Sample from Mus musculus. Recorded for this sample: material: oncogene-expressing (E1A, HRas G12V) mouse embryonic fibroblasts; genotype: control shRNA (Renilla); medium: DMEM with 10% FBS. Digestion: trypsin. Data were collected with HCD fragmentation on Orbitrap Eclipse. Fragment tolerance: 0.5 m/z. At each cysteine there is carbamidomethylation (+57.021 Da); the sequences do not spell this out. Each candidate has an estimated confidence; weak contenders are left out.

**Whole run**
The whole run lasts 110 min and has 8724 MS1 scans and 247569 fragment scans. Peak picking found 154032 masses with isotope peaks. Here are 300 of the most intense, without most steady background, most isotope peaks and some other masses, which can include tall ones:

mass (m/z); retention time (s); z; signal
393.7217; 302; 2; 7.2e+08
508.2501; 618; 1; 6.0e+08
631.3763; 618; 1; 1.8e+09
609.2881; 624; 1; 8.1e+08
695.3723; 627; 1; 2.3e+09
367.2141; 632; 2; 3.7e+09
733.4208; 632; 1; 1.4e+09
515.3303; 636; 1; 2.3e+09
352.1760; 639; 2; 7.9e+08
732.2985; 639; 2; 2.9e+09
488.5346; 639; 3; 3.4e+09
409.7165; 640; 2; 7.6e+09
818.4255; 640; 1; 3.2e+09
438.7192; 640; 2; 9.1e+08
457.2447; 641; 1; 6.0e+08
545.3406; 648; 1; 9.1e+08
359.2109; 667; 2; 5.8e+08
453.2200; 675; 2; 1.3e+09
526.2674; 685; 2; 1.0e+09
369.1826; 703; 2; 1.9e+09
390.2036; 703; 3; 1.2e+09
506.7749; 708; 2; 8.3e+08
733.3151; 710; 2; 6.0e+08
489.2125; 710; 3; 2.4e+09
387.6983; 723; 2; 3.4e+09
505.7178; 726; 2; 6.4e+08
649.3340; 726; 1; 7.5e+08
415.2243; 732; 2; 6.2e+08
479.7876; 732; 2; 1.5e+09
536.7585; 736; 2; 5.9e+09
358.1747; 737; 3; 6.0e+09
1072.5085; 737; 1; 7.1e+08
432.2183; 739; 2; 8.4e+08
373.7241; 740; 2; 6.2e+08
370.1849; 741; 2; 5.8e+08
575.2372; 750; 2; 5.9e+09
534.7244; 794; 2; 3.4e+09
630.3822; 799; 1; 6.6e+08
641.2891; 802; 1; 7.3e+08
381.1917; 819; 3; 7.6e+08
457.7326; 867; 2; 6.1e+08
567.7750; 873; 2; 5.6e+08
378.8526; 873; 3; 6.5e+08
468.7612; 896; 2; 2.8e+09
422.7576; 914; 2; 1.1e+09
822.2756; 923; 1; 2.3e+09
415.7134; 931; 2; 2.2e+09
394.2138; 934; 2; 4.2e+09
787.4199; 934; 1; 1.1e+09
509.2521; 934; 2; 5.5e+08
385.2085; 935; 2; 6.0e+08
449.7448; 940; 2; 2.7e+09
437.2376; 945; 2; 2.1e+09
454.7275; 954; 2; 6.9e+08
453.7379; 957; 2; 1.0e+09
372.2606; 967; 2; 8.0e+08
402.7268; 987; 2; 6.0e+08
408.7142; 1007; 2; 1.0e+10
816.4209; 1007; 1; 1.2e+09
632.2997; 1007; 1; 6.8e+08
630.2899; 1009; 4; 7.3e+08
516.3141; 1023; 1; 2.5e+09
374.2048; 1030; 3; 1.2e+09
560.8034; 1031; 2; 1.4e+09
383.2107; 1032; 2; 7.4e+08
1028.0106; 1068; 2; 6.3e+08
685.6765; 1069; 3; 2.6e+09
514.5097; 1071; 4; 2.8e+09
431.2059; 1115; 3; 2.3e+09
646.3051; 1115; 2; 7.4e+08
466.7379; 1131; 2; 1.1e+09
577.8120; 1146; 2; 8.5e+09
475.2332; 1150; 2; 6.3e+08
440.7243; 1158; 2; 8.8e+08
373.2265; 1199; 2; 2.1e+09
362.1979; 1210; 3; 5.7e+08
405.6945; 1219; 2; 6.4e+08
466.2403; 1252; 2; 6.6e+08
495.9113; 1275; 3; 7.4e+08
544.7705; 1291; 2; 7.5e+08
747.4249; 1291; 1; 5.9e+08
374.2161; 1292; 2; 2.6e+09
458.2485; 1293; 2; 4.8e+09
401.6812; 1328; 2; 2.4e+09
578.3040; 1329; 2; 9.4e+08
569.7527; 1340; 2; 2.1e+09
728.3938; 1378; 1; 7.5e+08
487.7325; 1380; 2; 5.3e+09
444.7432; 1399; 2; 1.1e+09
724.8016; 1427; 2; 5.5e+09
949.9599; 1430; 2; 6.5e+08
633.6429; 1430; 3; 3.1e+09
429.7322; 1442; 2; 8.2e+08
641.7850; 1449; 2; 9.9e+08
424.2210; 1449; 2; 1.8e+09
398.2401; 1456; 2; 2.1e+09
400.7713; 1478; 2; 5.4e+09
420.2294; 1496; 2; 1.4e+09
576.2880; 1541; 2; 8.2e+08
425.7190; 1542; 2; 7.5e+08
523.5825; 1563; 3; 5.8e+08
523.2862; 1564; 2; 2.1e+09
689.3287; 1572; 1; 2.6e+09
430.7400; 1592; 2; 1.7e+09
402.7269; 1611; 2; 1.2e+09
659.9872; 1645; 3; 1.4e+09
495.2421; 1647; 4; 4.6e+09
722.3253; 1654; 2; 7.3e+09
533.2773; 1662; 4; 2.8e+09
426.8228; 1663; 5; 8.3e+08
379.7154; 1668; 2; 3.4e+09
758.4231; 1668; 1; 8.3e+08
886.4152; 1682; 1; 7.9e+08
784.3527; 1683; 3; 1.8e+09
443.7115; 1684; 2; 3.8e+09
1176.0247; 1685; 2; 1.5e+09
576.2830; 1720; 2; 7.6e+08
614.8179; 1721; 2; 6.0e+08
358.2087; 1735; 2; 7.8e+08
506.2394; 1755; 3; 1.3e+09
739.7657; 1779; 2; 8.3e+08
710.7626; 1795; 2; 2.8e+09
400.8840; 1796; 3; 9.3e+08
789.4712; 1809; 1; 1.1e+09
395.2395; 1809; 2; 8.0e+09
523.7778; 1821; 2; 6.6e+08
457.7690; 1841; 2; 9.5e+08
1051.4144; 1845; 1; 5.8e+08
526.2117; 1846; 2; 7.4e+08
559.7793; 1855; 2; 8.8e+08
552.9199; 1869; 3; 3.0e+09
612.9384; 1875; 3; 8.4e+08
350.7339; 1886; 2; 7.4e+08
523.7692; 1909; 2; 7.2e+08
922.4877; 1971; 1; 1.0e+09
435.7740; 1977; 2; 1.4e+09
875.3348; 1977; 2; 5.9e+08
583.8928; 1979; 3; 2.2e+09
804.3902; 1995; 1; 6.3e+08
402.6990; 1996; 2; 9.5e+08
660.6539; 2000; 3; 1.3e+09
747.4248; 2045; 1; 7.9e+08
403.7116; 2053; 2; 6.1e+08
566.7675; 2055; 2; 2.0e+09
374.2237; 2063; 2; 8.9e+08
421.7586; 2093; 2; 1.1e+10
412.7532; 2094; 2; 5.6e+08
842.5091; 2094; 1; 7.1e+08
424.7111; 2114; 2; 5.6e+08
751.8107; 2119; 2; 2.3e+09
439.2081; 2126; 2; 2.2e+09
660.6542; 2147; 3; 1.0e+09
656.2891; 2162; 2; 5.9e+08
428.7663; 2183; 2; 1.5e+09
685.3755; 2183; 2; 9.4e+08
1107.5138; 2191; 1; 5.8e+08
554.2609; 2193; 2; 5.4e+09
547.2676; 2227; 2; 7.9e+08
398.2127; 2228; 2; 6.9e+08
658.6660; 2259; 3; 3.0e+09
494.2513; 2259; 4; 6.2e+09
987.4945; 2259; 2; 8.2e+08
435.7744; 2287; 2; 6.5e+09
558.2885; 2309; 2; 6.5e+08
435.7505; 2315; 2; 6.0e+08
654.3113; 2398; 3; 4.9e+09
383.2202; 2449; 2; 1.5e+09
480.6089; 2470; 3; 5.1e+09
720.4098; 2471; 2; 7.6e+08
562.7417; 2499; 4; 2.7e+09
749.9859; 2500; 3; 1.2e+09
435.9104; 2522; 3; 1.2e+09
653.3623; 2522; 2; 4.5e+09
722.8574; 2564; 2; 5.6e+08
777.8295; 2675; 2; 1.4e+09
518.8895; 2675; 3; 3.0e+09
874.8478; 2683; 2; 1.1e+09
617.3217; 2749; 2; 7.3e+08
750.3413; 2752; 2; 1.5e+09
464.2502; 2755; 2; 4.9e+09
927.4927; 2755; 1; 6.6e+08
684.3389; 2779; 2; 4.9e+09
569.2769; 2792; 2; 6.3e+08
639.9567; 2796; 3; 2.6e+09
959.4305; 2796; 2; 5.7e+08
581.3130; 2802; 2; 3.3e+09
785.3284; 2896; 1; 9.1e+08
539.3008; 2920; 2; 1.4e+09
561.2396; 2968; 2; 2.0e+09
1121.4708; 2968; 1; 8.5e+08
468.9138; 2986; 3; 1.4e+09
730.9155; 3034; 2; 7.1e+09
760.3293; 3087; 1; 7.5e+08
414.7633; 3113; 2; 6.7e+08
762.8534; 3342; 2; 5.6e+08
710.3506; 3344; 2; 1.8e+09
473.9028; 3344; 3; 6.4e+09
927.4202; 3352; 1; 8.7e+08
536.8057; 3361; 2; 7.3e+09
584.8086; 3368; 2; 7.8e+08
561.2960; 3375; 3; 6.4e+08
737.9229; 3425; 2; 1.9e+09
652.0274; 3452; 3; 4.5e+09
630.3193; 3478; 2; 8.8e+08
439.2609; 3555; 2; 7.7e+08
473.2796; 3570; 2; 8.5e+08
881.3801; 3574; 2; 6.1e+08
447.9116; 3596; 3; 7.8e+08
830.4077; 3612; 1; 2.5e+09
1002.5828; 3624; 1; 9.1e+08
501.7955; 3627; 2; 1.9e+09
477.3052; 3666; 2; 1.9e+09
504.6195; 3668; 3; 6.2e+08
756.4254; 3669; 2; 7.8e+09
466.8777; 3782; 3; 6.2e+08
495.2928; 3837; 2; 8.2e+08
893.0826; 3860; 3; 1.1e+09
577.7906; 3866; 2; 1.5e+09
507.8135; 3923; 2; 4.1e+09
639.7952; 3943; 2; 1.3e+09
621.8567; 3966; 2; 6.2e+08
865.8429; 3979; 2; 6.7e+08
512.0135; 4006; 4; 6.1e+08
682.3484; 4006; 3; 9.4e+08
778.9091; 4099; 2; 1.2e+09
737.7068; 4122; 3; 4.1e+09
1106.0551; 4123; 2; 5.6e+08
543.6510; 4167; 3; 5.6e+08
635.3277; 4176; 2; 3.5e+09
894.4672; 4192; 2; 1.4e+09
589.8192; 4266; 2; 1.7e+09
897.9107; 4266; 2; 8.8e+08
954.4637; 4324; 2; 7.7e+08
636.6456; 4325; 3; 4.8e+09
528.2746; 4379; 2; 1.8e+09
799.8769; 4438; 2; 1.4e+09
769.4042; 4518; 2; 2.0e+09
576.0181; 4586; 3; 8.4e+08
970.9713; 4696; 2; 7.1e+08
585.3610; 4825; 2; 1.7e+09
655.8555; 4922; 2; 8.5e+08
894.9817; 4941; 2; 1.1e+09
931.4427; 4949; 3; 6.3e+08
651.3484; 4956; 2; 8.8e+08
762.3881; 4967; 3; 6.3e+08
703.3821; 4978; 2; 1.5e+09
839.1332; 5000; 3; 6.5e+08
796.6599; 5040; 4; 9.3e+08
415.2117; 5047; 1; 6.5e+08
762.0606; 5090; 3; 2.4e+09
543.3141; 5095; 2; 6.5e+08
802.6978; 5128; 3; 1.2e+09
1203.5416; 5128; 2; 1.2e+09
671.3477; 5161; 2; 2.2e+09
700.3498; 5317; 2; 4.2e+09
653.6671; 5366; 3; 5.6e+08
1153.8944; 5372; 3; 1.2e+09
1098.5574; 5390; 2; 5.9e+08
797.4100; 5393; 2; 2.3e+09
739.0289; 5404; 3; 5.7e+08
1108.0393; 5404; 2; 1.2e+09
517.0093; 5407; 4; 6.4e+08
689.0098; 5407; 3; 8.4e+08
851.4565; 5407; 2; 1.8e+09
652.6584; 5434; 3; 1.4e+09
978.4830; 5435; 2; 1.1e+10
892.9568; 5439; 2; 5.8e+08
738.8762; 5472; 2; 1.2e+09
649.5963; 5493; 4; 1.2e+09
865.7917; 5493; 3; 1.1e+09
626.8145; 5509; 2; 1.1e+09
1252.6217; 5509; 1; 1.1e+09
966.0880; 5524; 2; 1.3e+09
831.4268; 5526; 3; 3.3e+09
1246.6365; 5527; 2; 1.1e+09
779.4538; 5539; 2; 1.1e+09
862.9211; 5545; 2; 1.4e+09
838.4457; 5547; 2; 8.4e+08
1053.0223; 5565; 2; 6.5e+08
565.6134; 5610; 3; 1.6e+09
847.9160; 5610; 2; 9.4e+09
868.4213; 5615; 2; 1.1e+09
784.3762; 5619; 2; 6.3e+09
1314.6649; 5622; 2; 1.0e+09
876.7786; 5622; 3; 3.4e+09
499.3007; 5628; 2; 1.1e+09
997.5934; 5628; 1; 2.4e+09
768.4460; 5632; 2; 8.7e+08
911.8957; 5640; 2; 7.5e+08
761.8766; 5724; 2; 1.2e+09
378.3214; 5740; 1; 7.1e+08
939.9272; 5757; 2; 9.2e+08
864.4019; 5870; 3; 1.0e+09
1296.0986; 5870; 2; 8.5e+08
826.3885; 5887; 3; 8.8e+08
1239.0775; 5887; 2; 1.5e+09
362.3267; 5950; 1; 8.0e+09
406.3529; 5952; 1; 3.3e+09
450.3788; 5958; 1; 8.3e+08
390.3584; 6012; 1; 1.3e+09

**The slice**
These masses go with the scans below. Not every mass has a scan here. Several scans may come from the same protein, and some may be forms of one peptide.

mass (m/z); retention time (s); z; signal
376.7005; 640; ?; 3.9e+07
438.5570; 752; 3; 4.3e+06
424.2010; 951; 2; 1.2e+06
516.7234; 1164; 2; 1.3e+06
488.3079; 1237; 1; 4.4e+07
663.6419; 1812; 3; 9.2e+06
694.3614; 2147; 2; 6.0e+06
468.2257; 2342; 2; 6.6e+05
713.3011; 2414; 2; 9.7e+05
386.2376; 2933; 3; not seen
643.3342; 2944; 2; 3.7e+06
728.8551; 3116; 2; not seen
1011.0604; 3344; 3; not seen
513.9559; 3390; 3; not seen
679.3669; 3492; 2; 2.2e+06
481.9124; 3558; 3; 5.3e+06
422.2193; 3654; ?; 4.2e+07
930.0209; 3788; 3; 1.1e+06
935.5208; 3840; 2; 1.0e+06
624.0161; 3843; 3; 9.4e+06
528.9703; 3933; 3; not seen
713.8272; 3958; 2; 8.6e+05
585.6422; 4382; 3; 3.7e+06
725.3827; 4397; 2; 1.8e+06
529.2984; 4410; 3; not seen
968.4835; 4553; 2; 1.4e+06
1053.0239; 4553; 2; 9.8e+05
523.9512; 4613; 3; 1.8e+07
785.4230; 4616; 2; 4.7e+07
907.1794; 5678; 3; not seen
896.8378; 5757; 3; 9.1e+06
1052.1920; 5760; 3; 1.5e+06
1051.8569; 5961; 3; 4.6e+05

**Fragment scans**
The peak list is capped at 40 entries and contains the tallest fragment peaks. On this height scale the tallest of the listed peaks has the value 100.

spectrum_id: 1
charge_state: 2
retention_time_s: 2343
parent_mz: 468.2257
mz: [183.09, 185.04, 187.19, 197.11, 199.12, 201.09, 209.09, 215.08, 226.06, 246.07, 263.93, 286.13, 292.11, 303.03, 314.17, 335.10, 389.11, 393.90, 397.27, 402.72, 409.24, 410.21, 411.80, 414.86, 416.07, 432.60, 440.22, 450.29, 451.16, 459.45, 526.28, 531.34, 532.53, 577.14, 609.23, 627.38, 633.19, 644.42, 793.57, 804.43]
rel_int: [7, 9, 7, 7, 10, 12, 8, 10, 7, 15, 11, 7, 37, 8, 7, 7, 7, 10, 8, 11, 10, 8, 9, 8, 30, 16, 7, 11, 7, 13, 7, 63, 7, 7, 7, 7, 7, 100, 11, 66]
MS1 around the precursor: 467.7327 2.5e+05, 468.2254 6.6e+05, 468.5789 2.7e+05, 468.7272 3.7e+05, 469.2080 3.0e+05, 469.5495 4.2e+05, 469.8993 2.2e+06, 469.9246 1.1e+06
Match: MCIDIQR
P(correct): 98%
From: Muskelin (Mkln1, O89050)
Annotation:
ion	m/z
y2-NH3	286.13
b2	292.11
y6-H2O 2+	393.90
y6 2+	402.72
parent-H2O 2+	459.45
y4	531.34
y4 iso1	532.53
y5-NH3	627.38
b5	633.19
y5	644.42
y6	804.43

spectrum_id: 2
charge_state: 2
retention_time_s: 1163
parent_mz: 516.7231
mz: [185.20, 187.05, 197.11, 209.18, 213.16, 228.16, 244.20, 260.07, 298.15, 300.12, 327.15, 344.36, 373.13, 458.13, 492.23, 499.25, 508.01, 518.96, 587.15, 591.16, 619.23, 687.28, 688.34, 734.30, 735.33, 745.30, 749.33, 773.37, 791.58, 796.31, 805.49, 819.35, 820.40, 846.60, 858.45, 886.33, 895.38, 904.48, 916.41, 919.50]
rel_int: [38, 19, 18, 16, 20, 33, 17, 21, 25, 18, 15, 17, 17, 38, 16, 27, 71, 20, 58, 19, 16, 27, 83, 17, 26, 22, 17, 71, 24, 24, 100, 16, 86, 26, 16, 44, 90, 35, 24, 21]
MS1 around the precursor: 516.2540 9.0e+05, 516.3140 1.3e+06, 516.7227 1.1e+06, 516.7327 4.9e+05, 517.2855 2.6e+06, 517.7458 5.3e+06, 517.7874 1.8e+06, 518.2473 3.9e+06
Match: HCCEWLK
P(correct): 98%
From: HAUS augmin-like complex, subunit 6 (Haus6, Q6NV99)
Annotation:
ion	m/z
y2	260.07
b2	298.15
b3	458.13
parent-H2O 2+	508.01
b4	587.15
y5	735.33
a5	745.30
b5	773.37
b6	886.33
y6	895.38

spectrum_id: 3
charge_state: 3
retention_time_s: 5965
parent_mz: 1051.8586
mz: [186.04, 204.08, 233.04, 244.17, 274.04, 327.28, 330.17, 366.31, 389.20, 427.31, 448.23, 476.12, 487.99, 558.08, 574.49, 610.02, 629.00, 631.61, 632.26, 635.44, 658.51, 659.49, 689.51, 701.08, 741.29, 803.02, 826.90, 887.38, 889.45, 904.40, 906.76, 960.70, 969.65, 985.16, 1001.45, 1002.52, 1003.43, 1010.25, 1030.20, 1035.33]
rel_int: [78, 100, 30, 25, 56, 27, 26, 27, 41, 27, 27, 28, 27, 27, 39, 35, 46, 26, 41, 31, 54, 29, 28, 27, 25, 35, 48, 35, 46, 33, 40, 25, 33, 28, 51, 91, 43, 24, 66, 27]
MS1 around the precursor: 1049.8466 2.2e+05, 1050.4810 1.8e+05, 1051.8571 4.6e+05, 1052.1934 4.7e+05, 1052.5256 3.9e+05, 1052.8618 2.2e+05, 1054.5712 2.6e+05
Match: RTLSSSTQASIEIDSLYEGIDFYTSITR
P(correct): 90%
From: Heat shock cognate 71 kDa protein (Hspa8, P63017)
Annotation:
ion	m/z
b3 2+	186.04
y3	389.20
y4	476.12
b12 2+	631.61
b6	632.26
y7	887.38
b10-H2O	1001.45
y8	1002.52
y8 iso1	1003.43

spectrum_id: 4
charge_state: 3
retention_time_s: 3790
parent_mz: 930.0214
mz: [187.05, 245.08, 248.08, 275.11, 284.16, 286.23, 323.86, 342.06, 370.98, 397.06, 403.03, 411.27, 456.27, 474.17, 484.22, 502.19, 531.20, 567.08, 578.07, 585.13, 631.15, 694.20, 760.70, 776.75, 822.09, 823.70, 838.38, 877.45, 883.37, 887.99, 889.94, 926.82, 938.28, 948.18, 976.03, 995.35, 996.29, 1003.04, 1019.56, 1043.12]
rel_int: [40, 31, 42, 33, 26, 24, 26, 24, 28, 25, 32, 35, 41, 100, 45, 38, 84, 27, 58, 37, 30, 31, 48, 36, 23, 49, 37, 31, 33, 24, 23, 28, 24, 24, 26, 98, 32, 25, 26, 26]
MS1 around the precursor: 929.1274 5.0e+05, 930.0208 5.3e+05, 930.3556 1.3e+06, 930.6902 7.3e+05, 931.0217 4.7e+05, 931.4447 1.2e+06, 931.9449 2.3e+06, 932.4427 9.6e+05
Match: EDDGGEDDDANCNLICGDEYGPETK
P(correct): 90%
From: ATP-dependent RNA helicase A (Dhx9, O70133)
Annotation:
ion	m/z
b2	245.08
y2	248.08
b3-H2O	342.06
y4	474.17
y5	531.20
b11 2+	567.08
b6-H2O	585.13
y6	694.20
b14 2+	760.70
y8	938.28
b9	948.18
y9	995.35
y9 iso1	996.29

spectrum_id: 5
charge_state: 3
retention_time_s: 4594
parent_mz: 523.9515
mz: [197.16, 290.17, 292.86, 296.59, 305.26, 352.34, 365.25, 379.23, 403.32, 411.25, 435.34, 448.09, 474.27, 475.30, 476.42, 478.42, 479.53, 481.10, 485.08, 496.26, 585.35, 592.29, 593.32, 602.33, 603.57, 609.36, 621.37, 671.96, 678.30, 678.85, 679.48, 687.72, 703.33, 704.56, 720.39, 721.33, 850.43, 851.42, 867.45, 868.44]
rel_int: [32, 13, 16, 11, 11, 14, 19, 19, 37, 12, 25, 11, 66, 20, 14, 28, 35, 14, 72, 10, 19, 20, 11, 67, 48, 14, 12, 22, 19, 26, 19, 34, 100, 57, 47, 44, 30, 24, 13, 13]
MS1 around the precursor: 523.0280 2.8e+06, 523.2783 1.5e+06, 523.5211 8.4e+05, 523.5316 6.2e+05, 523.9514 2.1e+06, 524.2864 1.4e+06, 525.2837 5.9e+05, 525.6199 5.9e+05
Match: VPPAINQFTQALDR
P(correct): 99%
From: Large ribosomal subunit protein eL8 (Rpl7a, P12970)
Annotation:
ion	m/z
b2	197.16
y2	290.17
b4	365.25
y3	403.32
y4	474.27
y4 iso1	475.30
b5	478.42
b9 2+	485.08
b6	592.29
y5	602.33
y12 2+	687.72
y6	703.33
b7	720.39
y7	850.43
b8	867.45

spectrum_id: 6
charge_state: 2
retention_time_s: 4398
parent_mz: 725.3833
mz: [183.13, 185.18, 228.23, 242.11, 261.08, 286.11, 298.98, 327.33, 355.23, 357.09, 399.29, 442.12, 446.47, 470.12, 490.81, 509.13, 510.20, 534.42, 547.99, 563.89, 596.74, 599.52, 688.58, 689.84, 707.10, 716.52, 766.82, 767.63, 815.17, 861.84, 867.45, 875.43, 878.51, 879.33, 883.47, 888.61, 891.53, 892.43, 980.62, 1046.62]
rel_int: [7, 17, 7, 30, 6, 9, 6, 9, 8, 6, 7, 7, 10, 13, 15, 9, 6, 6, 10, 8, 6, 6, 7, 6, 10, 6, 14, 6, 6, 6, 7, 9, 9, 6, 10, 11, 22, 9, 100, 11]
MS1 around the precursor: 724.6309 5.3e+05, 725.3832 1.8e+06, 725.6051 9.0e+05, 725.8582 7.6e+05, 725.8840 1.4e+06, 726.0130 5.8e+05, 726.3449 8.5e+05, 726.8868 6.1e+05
Match: ALGLDPSSSITFGGK
P(correct): 99%
From: HAUS augmin-like complex, subunit 6 (Haus6, Q6NV99)
Annotation:
ion	m/z
b2	185.18
b3	242.11
y3	261.08
a4	327.33
b4	355.23
b5	470.12
y10 2+	490.81
y5	509.13
y14 2+	689.84
parent-H2O 2+	716.52
y9	883.47
y10	980.62

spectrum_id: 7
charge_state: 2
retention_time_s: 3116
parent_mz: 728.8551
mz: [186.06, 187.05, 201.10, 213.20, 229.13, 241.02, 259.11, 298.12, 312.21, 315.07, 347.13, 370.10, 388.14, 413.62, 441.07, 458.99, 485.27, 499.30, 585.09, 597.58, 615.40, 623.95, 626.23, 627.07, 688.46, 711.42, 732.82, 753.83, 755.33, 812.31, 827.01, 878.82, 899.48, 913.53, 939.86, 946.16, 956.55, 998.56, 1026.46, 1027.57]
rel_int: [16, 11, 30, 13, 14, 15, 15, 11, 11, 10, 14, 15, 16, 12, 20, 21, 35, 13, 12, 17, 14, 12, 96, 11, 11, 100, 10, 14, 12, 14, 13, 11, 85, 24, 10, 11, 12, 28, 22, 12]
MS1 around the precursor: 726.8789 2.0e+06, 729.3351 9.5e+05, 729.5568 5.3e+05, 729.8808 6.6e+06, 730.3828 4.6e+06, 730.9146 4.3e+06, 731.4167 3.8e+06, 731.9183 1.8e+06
Match: EEEAVGMPEPLQK
P(correct): 98%
From: Rho guanine nucleotide exchange factor 40 (Arhgef40, Q3UPH7)
Annotation:
ion	m/z
b2-H2O	241.02
b2	259.11
b3-H2O	370.10
b3	388.14
y4	485.27
b6	615.40
y6	711.42
y8	899.48
y9	998.56

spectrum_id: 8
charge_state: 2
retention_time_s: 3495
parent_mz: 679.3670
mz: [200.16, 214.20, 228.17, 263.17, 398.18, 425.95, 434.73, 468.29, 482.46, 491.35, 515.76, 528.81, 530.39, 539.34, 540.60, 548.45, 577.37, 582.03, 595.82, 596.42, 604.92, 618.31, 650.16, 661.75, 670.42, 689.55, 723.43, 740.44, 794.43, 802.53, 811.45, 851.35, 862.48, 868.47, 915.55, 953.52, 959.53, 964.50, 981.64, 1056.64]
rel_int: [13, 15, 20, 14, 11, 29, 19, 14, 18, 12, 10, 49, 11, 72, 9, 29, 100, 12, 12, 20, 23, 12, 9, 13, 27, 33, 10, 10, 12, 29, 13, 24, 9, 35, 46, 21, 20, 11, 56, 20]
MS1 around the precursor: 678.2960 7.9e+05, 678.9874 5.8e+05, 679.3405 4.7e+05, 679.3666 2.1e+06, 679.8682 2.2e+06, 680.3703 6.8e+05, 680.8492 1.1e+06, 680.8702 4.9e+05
Match: QISRPSAAGINLM
P(correct): 99%
From: ATP-dependent RNA helicase A (Dhx9, O70133)
Annotation:
ion	m/z
a2	214.20
y2	263.17
b9 2+	434.73
b4-NH3	468.29
b10 2+	491.35
b11 2+	548.45
b12 2+	604.92
y6	618.31
parent-H2O 2+	670.42
y7	689.55
b7-NH3	723.43
b7	740.44
b8-NH3	794.43
b8	811.45
b9	868.47
b10-NH3	964.50
b10	981.64

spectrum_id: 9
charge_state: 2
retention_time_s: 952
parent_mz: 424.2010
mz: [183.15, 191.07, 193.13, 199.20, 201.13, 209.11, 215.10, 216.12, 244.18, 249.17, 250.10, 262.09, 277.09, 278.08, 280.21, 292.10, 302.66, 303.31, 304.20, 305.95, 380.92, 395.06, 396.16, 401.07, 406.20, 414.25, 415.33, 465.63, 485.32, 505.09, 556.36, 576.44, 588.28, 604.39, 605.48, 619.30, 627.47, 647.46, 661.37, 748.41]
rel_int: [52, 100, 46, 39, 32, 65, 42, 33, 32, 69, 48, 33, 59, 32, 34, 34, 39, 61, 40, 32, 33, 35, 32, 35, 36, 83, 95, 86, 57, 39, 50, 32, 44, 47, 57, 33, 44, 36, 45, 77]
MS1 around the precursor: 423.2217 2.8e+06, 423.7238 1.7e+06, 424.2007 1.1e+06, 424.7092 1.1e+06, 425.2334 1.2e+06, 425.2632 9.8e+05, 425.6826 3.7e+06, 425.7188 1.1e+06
Match: YLHAATGD
P(correct): 98%
From: Cyclin-dependent kinase 4 inhibitor B (Cdkn2b, P55271)
Annotation:
ion	m/z
y2	191.07
a2	249.17
b2	277.09
y3	292.10
b3	414.25
parent-H2O 2+	415.33
b4	485.32
b5	556.36

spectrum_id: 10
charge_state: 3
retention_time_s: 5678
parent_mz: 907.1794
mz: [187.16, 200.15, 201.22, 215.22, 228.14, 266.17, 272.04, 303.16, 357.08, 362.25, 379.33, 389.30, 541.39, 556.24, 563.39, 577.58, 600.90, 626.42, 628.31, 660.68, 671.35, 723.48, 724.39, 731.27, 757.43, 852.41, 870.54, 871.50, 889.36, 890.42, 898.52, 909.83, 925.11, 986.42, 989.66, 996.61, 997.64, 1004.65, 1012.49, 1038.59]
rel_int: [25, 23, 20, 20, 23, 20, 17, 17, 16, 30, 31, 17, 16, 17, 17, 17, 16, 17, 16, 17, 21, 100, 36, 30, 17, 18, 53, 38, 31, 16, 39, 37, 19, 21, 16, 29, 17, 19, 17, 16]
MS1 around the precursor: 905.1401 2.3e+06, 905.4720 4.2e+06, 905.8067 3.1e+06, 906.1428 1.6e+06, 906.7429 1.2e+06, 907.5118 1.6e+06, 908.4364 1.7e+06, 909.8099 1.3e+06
Match: APPLPPALLPALSQLQDSGEPPLIQR via the M+1 peak
P(correct): 90%
From: Rho guanine nucleotide exchange factor 40 (Arhgef40, Q3UPH7)
Annotation:
ion	m/z
b3	266.17
y2	303.16
y6 2+	362.25
b4	379.33
y5	626.42
y6	723.48
y6 iso1	724.39
b8	757.43
b9	870.54
b9 iso1	871.50
y17 2+ or b19-H2O 2+	925.11
b20-H2O 2+	989.66
y9	996.61
y9 iso1	997.64

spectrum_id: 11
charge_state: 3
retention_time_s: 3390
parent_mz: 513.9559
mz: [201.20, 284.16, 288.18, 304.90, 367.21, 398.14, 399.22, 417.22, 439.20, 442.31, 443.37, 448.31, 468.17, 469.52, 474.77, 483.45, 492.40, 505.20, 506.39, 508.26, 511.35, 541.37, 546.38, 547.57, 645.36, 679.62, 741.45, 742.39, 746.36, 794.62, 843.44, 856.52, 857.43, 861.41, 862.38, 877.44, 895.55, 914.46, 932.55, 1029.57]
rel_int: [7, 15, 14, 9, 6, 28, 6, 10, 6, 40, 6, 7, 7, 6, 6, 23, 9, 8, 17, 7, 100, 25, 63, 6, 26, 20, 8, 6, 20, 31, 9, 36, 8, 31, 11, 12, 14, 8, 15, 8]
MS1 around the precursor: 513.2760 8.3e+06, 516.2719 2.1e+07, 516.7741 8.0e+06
Match: RGIALPADTVEELR
P(correct): 99%
From: Adenosine deaminase (Ada, P03958)
Annotation:
ion	m/z
y2	288.18
b6 2+	304.90
b4 or b8 2+	398.14
y3	417.22
b9-H2O 2+	439.20
b9 2+	448.31
y9-H2O 2+	506.39
parent-H2O 3+	508.26
b5	511.35
y4	546.38
y4 iso1	547.57
y5	645.36
y6	746.36
b8	794.62
y7-H2O	843.44
y7	861.41
y7 iso1	862.38
b9-H2O	877.44
b9	895.55
y8-H2O	914.46
y8	932.55
y9	1029.57

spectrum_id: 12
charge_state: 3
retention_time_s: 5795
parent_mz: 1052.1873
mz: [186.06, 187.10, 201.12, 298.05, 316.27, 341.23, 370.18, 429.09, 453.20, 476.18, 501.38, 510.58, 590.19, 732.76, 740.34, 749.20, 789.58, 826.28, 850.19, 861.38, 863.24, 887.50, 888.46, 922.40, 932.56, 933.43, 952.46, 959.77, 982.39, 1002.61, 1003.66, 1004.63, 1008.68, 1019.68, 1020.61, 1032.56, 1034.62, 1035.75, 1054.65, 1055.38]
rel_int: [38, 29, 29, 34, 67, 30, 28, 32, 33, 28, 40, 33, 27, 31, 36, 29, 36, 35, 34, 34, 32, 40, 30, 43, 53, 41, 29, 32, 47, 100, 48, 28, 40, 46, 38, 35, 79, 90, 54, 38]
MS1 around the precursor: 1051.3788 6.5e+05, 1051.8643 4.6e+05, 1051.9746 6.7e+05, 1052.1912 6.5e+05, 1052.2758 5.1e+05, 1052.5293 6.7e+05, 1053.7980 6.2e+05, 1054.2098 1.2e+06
Match: RTLSSSTQASIEIDSLYEGIDFYTSITR via the M+1 peak
P(correct): 30%
Other possibilities: RTLSSSTQ[+0.9840]ASIEIDSLYEGIDFYTSITR (25%)
A deamidated peptide is hard to tell from a heavier isotope of the unmodified one.
From: Heat shock cognate 71 kDa protein (Hspa8, P63017), if the peptide is right
Annotation, taking the likeliest candidate:
ion	m/z
y4	476.18
b10 2+	510.58
y6	740.34
b8	861.38
y7	887.50
b9	932.56
y8	1002.61
y8 iso1	1003.66
b10	1019.68
b10 iso1	1020.61

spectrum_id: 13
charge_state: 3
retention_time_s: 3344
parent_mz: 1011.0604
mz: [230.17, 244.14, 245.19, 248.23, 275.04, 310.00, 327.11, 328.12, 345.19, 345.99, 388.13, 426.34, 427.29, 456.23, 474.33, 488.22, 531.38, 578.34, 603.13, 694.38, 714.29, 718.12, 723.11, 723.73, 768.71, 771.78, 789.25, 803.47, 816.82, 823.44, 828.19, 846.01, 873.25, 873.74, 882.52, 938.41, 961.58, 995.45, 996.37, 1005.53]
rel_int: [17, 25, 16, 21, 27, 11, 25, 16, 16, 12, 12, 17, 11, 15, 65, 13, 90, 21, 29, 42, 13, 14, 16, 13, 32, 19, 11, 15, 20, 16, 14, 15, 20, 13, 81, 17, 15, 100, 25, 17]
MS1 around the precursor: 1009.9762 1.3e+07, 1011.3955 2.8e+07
Relative to scan 4, the neutral mass is about 243.12 Da heavier. The peaks in common include that scan's y2, y4, y5, y6, y8 and y9. Moved by the same mass, divided by the ion's charge: that scan's b2 to 488.22 (b4 here), b14 2+ to 882.52 (b16 2+ here).
Match: DKEDDGGEDDDANCNLICGDEYGPETK
P(correct): 99%
From: ATP-dependent RNA helicase A (Dhx9, O70133)
Annotation:
ion	m/z
y2-H2O	230.17
b2	244.14
y2	248.23
a3	345.19
y4	474.33
b4	488.22
y5	531.38
y10 2+	578.34
b5	603.13
y6	694.38
b14 2+	768.71
b15-H2O 2+	816.82
y7	823.44
b16 2+	882.52
y8	938.41
y9	995.45
y9 iso1	996.37

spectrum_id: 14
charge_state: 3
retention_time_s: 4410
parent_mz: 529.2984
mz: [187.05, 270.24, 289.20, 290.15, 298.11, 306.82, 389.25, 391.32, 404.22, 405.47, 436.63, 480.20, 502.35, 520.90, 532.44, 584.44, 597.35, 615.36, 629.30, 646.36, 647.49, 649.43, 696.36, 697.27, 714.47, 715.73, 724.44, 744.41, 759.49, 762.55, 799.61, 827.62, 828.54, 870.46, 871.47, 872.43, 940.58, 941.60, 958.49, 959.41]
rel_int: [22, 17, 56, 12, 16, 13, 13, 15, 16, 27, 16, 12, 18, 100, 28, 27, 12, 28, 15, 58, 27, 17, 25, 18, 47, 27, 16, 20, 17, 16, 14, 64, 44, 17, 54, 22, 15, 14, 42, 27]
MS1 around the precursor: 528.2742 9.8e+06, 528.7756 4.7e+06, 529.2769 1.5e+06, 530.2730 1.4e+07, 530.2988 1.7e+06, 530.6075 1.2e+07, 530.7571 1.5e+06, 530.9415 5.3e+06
Match: LRPLFSLLNQN[+0.9840]NR
P(correct): 95%
From: 26S proteasome non-ATPase regulatory subunit 5 (Psmd5, Q8BJY1)
Annotation:
ion	m/z
b2	270.24
y2	289.20
y3	404.22
b7-H2O 2+	405.47
y7 2+	436.63
y8 2+ or b4	480.20
y4	532.44
y5-NH3	629.30
y5	646.36
y5 iso1	647.49
b11 2+	649.43
b6	714.47
y6	759.49
b7	827.62
b7 iso1	828.54
b8	940.58

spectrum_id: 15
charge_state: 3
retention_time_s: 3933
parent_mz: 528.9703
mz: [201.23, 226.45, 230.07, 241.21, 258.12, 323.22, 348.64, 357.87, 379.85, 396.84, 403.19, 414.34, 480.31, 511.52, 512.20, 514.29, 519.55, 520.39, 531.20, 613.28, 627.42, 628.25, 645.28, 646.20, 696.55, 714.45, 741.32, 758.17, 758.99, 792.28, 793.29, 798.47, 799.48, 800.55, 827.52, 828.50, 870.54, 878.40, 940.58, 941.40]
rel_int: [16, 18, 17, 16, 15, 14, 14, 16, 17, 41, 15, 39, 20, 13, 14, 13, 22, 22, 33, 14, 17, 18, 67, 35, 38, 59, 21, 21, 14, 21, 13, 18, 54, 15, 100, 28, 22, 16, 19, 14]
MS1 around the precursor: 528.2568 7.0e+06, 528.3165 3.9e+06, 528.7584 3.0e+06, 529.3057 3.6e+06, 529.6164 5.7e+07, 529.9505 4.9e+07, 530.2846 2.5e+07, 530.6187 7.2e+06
Relative to scan 14, this peptide measures about 0.98 Da lighter. Shared peaks include that scan's b6, b7 and b8.
Match: LRPLFSLLNQNNR
P(correct): 99%
From: 26S proteasome non-ATPase regulatory subunit 5 (Psmd5, Q8BJY1)
Annotation:
ion	m/z
y5 2+	323.22
b6 2+	357.87
y6 2+	379.85
y3	403.19
b7 2+	414.34
b4	480.31
y4	531.20
b5	627.42
y5-NH3	628.25
y5	645.28
y5 iso1	646.20
b6	714.45
y6-NH3	741.32
b7	827.52
b7 iso1	828.50
b8	940.58
b8 iso1	941.40

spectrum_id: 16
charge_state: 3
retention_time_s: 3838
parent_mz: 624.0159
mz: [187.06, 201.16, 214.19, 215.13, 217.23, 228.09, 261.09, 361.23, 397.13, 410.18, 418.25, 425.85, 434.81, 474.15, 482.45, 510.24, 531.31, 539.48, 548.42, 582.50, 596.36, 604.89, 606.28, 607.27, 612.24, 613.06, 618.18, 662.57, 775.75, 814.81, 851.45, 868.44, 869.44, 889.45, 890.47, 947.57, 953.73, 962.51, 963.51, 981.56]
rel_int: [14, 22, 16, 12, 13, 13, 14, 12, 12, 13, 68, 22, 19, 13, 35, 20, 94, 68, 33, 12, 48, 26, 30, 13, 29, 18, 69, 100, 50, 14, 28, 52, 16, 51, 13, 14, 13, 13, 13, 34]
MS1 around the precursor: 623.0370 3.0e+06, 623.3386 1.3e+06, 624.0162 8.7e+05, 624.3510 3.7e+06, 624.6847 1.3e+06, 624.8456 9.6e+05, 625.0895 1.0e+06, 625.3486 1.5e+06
Compared with scan 8, the neutral mass is about 512.31 Da heavier. The peaks in common include scan 8's b9, b9 2+, b10, b11 2+ and b12 2+.
Match: QISRPSAAGINLMIGSVR
P(correct): 99%
From: ATP-dependent RNA helicase A (Dhx9, O70133)
Annotation:
ion	m/z
a2	214.19
y3	361.23
y4	418.25
b9-H2O 2+	425.85
b9 2+	434.81
b10-H2O 2+	482.45
y5	531.31
b11-H2O 2+	539.48
b11 2+	548.42
b12 2+	604.89
parent-H2O 3+	618.18
y6	662.57
y16 2+	814.81
b9-NH3	851.45
b9	868.44
b9 iso1	869.44
y8	889.45
y8 iso1	890.47
b10-H2O	963.51
b10	981.56

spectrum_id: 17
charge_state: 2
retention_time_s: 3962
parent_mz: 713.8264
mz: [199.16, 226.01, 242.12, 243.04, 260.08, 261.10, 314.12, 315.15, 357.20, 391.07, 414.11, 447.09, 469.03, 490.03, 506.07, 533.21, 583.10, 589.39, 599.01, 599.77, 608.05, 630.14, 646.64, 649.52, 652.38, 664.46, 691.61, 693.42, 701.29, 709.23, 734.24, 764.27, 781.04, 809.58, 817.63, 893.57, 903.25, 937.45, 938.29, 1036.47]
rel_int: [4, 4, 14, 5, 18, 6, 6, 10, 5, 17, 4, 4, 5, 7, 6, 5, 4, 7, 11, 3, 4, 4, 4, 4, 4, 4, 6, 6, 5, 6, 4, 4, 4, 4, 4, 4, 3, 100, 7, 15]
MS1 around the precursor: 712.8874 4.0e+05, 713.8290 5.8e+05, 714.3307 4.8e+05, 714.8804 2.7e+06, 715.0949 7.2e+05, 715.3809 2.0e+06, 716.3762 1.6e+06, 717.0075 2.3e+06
Match: DSGMVPMTGFTQR
P(correct): 90%
From: Muskelin (Mkln1, O89050)
Annotation:
ion	m/z
b3-H2O	242.12
b3	260.08
b4	391.07
b5	490.03
y4-H2O	533.21
y6	709.23
y8	937.45
y8 iso1	938.29
y9	1036.47

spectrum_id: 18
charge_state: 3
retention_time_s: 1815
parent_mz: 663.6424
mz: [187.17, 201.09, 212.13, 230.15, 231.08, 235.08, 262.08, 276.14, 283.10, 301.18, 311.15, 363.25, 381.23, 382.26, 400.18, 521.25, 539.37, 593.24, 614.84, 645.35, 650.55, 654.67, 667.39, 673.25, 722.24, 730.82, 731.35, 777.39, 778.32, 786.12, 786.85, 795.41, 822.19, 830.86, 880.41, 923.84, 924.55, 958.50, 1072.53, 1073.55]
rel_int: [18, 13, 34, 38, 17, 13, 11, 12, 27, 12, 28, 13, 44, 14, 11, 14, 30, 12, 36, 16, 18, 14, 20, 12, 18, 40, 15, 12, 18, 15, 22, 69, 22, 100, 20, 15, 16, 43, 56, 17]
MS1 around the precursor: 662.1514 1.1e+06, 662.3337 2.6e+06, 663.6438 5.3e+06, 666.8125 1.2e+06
Match: AASVAEN[+0.9840]CINYQQGTPHK
P(correct): 95%
From: Latexin (Lxn, P70202)
Annotation:
ion	m/z
b3-H2O	212.13
b3	230.15
a4	301.18
b4-H2O	311.15
y3-H2O	363.25
y3	381.23
b5	400.18
y5-H2O	521.25
y5	539.37
y10 2+	593.24
y6	667.39
y11 2+	673.25
y12 2+	730.82
y7-H2O	777.39
y7-NH3	778.32
y7	795.41
y14 2+	830.86
y15 2+	880.41
y16 2+	923.84
y8	958.50
y9	1072.53
y9 iso1	1073.55

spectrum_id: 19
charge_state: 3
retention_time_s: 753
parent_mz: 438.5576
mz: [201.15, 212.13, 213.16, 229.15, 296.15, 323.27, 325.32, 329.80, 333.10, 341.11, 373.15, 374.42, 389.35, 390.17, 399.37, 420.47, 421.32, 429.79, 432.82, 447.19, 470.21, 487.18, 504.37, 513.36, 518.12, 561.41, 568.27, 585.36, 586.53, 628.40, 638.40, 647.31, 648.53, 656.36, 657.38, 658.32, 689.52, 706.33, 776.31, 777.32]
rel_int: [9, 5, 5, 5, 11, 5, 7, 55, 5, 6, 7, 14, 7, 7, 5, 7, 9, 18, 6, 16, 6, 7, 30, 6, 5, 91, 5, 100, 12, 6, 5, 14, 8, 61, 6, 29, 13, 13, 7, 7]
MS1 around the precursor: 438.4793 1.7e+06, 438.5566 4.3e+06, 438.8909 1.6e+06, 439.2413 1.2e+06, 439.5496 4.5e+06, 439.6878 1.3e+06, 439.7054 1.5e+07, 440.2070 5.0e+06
Match: RELADAPGGGGGTR
P(correct): 99%
From: Scaffold attachment factor B2 (Safb2, Q80YR5)
Annotation:
ion	m/z
y8 2+	329.80
y3	333.10
b3	399.37
y5	447.19
b4	470.21
y6	504.37
y7	561.41
b5-NH3	568.27
b5	585.36
b5 iso1	586.53
b6-H2O	638.40
b6	656.36
b6 iso1	657.38
y8	658.32

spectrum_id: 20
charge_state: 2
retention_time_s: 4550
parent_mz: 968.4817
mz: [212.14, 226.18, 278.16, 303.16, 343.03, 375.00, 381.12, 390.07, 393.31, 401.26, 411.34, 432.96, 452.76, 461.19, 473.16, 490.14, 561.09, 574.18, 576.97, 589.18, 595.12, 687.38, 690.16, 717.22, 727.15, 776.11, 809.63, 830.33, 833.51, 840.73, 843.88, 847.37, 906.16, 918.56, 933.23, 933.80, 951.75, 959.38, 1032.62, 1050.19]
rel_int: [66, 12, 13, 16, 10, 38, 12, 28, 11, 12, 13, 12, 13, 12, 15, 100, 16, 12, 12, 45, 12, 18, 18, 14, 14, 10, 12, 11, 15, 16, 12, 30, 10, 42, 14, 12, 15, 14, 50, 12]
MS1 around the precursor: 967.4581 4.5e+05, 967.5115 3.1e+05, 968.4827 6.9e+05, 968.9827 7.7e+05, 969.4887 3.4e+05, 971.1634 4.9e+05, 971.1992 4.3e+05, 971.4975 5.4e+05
Match: PNYDVTLTNACIALSQR
P(correct): 99%
From: Leukotriene A-4 hydrolase (Lta4h, P24527)
Annotation:
ion	m/z
b2	212.14
y2	303.16
b3	375.00
y3	390.07
b4-NH3	473.16
b4	490.14
a5	561.09
y5	574.18
b5	589.18
y6	687.38
b6	690.16
y7-NH3	830.33
y7	847.37
y8	918.56
parent-H2O 2+	959.38
y9	1032.62

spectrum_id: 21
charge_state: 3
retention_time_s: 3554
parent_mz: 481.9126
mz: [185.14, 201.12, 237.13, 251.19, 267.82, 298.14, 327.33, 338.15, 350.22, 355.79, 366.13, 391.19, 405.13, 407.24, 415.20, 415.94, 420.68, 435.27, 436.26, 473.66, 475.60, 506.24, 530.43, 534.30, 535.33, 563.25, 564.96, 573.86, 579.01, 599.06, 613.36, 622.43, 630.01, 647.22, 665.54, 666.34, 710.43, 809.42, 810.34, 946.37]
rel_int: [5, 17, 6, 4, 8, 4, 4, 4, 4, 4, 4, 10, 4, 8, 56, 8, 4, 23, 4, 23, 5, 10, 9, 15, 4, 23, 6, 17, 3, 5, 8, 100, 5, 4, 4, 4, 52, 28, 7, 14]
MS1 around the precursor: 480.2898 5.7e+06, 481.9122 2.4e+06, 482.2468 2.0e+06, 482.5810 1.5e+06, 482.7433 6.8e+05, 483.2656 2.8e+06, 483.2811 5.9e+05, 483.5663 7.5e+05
Match: SLPSLHVFGDTDR
P(correct): 99%
From: Esterase OVCA2 (Ovca2, Q9D7E3)
Annotation:
ion	m/z
b2	201.12
b3	298.14
y6 2+	355.79
y3	391.19
y7 2+	405.13
y11 3+	415.20
y8 2+	473.66
y4	506.24
y9 2+	530.43
y5	563.25
y10-H2O 2+	564.96
y10 2+	573.86
y11-H2O 2+	613.36
y11 2+	622.43
y6	710.43
y7	809.42
y7 iso1	810.34
y8	946.37

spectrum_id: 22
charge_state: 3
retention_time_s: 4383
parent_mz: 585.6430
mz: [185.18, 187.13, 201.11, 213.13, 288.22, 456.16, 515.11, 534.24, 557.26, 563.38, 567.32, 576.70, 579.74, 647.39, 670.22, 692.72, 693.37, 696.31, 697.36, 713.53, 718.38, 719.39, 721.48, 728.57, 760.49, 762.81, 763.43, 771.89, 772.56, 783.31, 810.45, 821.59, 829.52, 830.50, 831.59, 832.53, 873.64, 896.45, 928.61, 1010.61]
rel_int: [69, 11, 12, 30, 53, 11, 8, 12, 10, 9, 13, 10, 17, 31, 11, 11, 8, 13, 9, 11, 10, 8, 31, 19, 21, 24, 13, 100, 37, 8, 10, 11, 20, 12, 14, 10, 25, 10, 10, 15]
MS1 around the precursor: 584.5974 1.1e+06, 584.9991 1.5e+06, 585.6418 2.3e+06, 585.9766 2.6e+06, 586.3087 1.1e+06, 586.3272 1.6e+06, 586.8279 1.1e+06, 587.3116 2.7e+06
Match: IVTGGSDN[+0.9840]HLILMDLR
P(correct): 95%
From: Serine hydroxymethyltransferase, cytosolic (Shmt1, P50431)
Annotation:
ion	m/z
a2	185.18
b2	213.13
y2	288.22
y4	534.24
y9 2+	563.38
parent-H2O 3+	579.74
y5	647.39
y12 2+	692.72
y13 2+	721.48
y6	760.49
y14 2+	771.89
y15 2+	821.59
y7	873.64
y8	1010.61

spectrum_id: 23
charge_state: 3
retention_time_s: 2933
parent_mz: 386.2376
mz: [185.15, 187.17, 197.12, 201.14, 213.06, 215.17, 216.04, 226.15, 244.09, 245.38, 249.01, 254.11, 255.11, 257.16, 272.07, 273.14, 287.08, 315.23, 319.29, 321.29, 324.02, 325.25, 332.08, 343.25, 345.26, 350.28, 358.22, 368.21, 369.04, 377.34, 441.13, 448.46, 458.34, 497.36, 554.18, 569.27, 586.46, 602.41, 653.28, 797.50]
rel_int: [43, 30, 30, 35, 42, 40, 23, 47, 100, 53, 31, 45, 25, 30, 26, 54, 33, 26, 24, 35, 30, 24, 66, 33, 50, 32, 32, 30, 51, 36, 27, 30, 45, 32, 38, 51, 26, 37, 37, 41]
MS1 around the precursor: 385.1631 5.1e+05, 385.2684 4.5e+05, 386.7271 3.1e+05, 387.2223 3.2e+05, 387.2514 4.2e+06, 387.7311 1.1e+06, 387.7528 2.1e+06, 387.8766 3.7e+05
Match: RGMIQLIVAR
P(correct): 70%
Other possibilities: SLNRVQLLGR via the M+1 peak (10%)
The fragments do not clearly separate these candidates.
From: Partitioning defective 3 homolog (Pard3, Q99NH2), if the peptide is right
Annotation, taking the likeliest candidate:
ion	m/z
b2-NH3	197.12
y3 or b3	345.26
y6 2+ or b6 2+	350.28
b4-NH3 or y4-NH3	441.13
y4 or b4	458.34
b5	586.46

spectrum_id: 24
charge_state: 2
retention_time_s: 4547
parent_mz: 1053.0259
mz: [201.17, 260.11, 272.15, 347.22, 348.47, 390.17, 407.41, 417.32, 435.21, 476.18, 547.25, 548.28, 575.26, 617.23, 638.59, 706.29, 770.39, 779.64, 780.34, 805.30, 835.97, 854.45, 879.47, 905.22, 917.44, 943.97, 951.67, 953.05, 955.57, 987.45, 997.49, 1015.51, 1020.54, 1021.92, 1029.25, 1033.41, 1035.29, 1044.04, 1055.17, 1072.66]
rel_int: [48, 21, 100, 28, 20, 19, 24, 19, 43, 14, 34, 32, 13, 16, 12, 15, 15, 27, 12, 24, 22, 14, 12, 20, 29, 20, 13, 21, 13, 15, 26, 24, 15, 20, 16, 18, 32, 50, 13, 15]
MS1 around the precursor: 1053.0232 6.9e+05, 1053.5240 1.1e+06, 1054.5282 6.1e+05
Match: SLAYLSAATHGLDEEAESLK
P(correct): 99%
From: Coatomer subunit alpha (Copa, Q8CIE6)
Annotation:
ion	m/z
b2	201.17
y2	260.11
b3	272.15
y3	347.22
b4-H2O	417.32
b4	435.21
y4	476.18
y5	547.25
b6-H2O	617.23
b7	706.29
y7	805.30
y16 2+	835.97
y17 2+	917.44
y18 2+	953.05
b10-H2O	997.49
b10	1015.51
y9	1033.41
parent-H2O 2+	1044.04
b11	1072.66

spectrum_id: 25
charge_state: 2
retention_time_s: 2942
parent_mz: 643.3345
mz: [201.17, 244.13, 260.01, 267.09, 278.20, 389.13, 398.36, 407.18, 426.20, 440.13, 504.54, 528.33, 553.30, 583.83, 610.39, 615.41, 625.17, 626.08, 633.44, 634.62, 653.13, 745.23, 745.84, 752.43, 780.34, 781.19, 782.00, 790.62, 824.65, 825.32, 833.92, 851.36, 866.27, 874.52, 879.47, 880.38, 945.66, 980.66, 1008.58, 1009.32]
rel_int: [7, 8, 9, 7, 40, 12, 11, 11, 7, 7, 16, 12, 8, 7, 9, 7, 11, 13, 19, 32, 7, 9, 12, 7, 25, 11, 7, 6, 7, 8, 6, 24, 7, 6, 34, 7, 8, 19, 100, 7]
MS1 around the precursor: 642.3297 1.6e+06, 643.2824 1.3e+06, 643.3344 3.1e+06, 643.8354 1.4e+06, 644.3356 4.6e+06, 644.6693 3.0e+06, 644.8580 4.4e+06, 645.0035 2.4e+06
Match: RIAYEFVEMK
P(correct): 99%
From: Adenosine deaminase (Ada, P03958)
Annotation:
ion	m/z
y2	278.20
y3-H2O	389.13
y3	407.18
b4	504.54
b5-H2O	615.41
b5	633.44
parent-H2O 2+	634.62
a6	752.43
b6	780.34
b6 iso1	781.19
b7	879.47
b7 iso1	880.38
y7	945.66
a8	980.66
b8	1008.58

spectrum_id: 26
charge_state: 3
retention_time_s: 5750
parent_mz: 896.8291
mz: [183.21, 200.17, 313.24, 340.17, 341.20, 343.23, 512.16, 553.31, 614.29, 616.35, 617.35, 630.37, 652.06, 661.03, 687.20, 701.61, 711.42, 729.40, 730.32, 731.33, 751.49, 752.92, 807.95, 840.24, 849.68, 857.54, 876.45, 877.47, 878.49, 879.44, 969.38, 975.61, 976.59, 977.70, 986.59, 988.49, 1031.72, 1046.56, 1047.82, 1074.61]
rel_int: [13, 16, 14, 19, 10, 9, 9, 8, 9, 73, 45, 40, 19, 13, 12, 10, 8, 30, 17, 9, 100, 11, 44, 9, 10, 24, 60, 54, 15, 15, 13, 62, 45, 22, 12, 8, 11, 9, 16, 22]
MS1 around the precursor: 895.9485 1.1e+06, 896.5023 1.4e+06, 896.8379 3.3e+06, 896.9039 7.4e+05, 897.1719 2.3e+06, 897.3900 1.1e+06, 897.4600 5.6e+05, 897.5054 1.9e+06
Match: unknown

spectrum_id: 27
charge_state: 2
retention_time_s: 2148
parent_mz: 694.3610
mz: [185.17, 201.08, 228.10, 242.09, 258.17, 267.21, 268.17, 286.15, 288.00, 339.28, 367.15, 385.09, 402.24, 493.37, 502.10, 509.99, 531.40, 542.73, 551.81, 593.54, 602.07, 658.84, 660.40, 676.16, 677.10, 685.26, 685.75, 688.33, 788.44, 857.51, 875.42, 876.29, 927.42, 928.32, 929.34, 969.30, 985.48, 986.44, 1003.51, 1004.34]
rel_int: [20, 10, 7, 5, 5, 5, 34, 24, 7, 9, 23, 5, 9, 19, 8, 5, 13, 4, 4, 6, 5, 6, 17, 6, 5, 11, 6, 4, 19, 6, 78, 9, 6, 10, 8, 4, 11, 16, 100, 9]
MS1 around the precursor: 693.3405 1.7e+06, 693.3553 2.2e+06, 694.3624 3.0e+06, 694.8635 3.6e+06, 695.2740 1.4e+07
Match: ALTVQSQEENLR
P(correct): 99%
From: Leukotriene A-4 hydrolase (Lta4h, P24527)
Annotation:
ion	m/z
b2	185.17
a3	258.17
b3-H2O	268.17
b3	286.15
b4-H2O	367.15
y3	402.24
y8-H2O 2+	493.37
y4	531.40
y9-H2O 2+	542.73
y9 2+	551.81
y11 2+	658.84
y5	660.40
parent-H2O 2+	685.26
y6	788.44
y7	875.42
y7 iso1	876.29
y8-H2O	985.48
b9 or y8-NH3	986.44
y8	1003.51
y8 iso1	1004.34

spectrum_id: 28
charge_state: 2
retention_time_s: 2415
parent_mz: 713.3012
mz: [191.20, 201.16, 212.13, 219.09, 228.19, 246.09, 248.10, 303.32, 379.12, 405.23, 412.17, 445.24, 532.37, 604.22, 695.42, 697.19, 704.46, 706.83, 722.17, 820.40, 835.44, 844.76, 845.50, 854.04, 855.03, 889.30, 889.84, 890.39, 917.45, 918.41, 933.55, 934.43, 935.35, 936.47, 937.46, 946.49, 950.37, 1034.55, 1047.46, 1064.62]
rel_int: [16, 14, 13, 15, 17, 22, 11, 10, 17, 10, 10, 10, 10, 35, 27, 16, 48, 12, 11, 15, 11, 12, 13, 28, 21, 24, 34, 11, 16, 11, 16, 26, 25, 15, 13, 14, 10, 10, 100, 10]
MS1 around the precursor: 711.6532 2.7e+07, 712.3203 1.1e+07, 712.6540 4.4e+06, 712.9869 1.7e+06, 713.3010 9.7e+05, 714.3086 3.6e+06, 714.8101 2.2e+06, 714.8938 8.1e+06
Match: AFCPDLDSDNSGK
P(correct): 99%
From: Zinc transporter ZIP6 (Slc39a6, Q8C145)
Annotation:
ion	m/z
a2	191.20
b2-H2O	201.16
b2	219.09
b3	379.12
y4	405.23
y11 2+	604.22
parent-H2O 2+	704.46
y7	722.17
y8	835.44
y9	950.37
y10	1047.46

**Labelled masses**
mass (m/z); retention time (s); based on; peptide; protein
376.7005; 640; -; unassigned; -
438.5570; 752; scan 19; RELADAPGGGGGTR; Safb2
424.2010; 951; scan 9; YLHAATGD; Cdkn2b
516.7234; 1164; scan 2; HCCEWLK; Haus6
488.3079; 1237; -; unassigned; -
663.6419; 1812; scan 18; AASVAEN[+0.9840]CINYQQGTPHK; Lxn
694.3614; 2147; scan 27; ALTVQSQEENLR; Lta4h
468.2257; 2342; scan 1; MCIDIQR; Mkln1
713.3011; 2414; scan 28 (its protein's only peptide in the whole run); AFCPDLDSDNSGK; Slc39a6 (rests on one peptide)
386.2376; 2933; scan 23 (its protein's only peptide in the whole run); RGMIQLIVAR (uncertain); Pard3, if the peptide is right (rests on one peptide)
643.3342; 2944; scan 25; RIAYEFVEMK; Ada
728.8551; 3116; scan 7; EEEAVGMPEPLQK; Arhgef40
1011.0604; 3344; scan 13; DKEDDGGEDDDANCNLICGDEYGPETK; Dhx9
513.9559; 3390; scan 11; RGIALPADTVEELR; Ada
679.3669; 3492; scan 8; QISRPSAAGINLM; Dhx9
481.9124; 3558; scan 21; SLPSLHVFGDTDR; Ovca2
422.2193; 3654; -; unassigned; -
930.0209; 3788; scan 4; EDDGGEDDDANCNLICGDEYGPETK; Dhx9
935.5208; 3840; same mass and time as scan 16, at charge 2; QISRPSAAGINLMIGSVR; Dhx9
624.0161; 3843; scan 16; QISRPSAAGINLMIGSVR; Dhx9
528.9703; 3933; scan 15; LRPLFSLLNQNNR; Psmd5
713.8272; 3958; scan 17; DSGMVPMTGFTQR; Mkln1
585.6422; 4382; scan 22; IVTGGSDN[+0.9840]HLILMDLR; Shmt1
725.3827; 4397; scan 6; ALGLDPSSSITFGGK; Haus6
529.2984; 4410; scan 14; LRPLFSLLNQN[+0.9840]NR; Psmd5
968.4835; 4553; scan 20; PNYDVTLTNACIALSQR; Lta4h
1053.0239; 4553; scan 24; SLAYLSAATHGLDEEAESLK; Copa
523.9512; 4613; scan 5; VPPAINQFTQALDR; Rpl7a
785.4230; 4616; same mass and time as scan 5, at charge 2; VPPAINQFTQALDR; Rpl7a
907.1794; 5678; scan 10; APPLPPALLPALSQLQDSGEPPLIQR via the M+1 peak; Arhgef40
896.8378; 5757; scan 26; unassigned; -
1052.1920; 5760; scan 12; RTLSSSTQASIEIDSLYEGIDFYTSITR via the M+1 peak (only a guess); Hspa8, if the peptide is right
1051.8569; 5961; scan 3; RTLSSSTQASIEIDSLYEGIDFYTSITR; Hspa8

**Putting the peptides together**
- Scans 1 and 17: 2 peptides of Muskelin (Mkln1, O89050). These scans cover residues 331-337 and 505-517 of its 735 residues.
- Scans 2 and 6: 2 peptides of HAUS augmin-like complex, subunit 6 (Haus6, Q6NV99). These scans cover residues 20-34 and 92-98 of its 933 residues.
- Scans 4, 8, 13 and 16: 4 peptides of ATP-dependent RNA helicase A (Dhx9, O70133). These scans cover residues 597-623 and 1138-1155 of its 1380 residues.
- Scans 7 and 10: 2 peptides of Rho guanine nucleotide exchange factor 40 (Arhgef40, Q3UPH7). These scans cover residues 595-620 and 707-719 of its 1517 residues.
- Scans 11 and 25: 2 peptides of Adenosine deaminase (Ada, P03958). These scans cover residues 34-47 and 81-90 of its 352 residues.
- Scans 20 and 27: 2 peptides of Leukotriene A-4 hydrolase (Lta4h, P24527). These scans cover residues 40-51 and 459-475 of its 611 residues.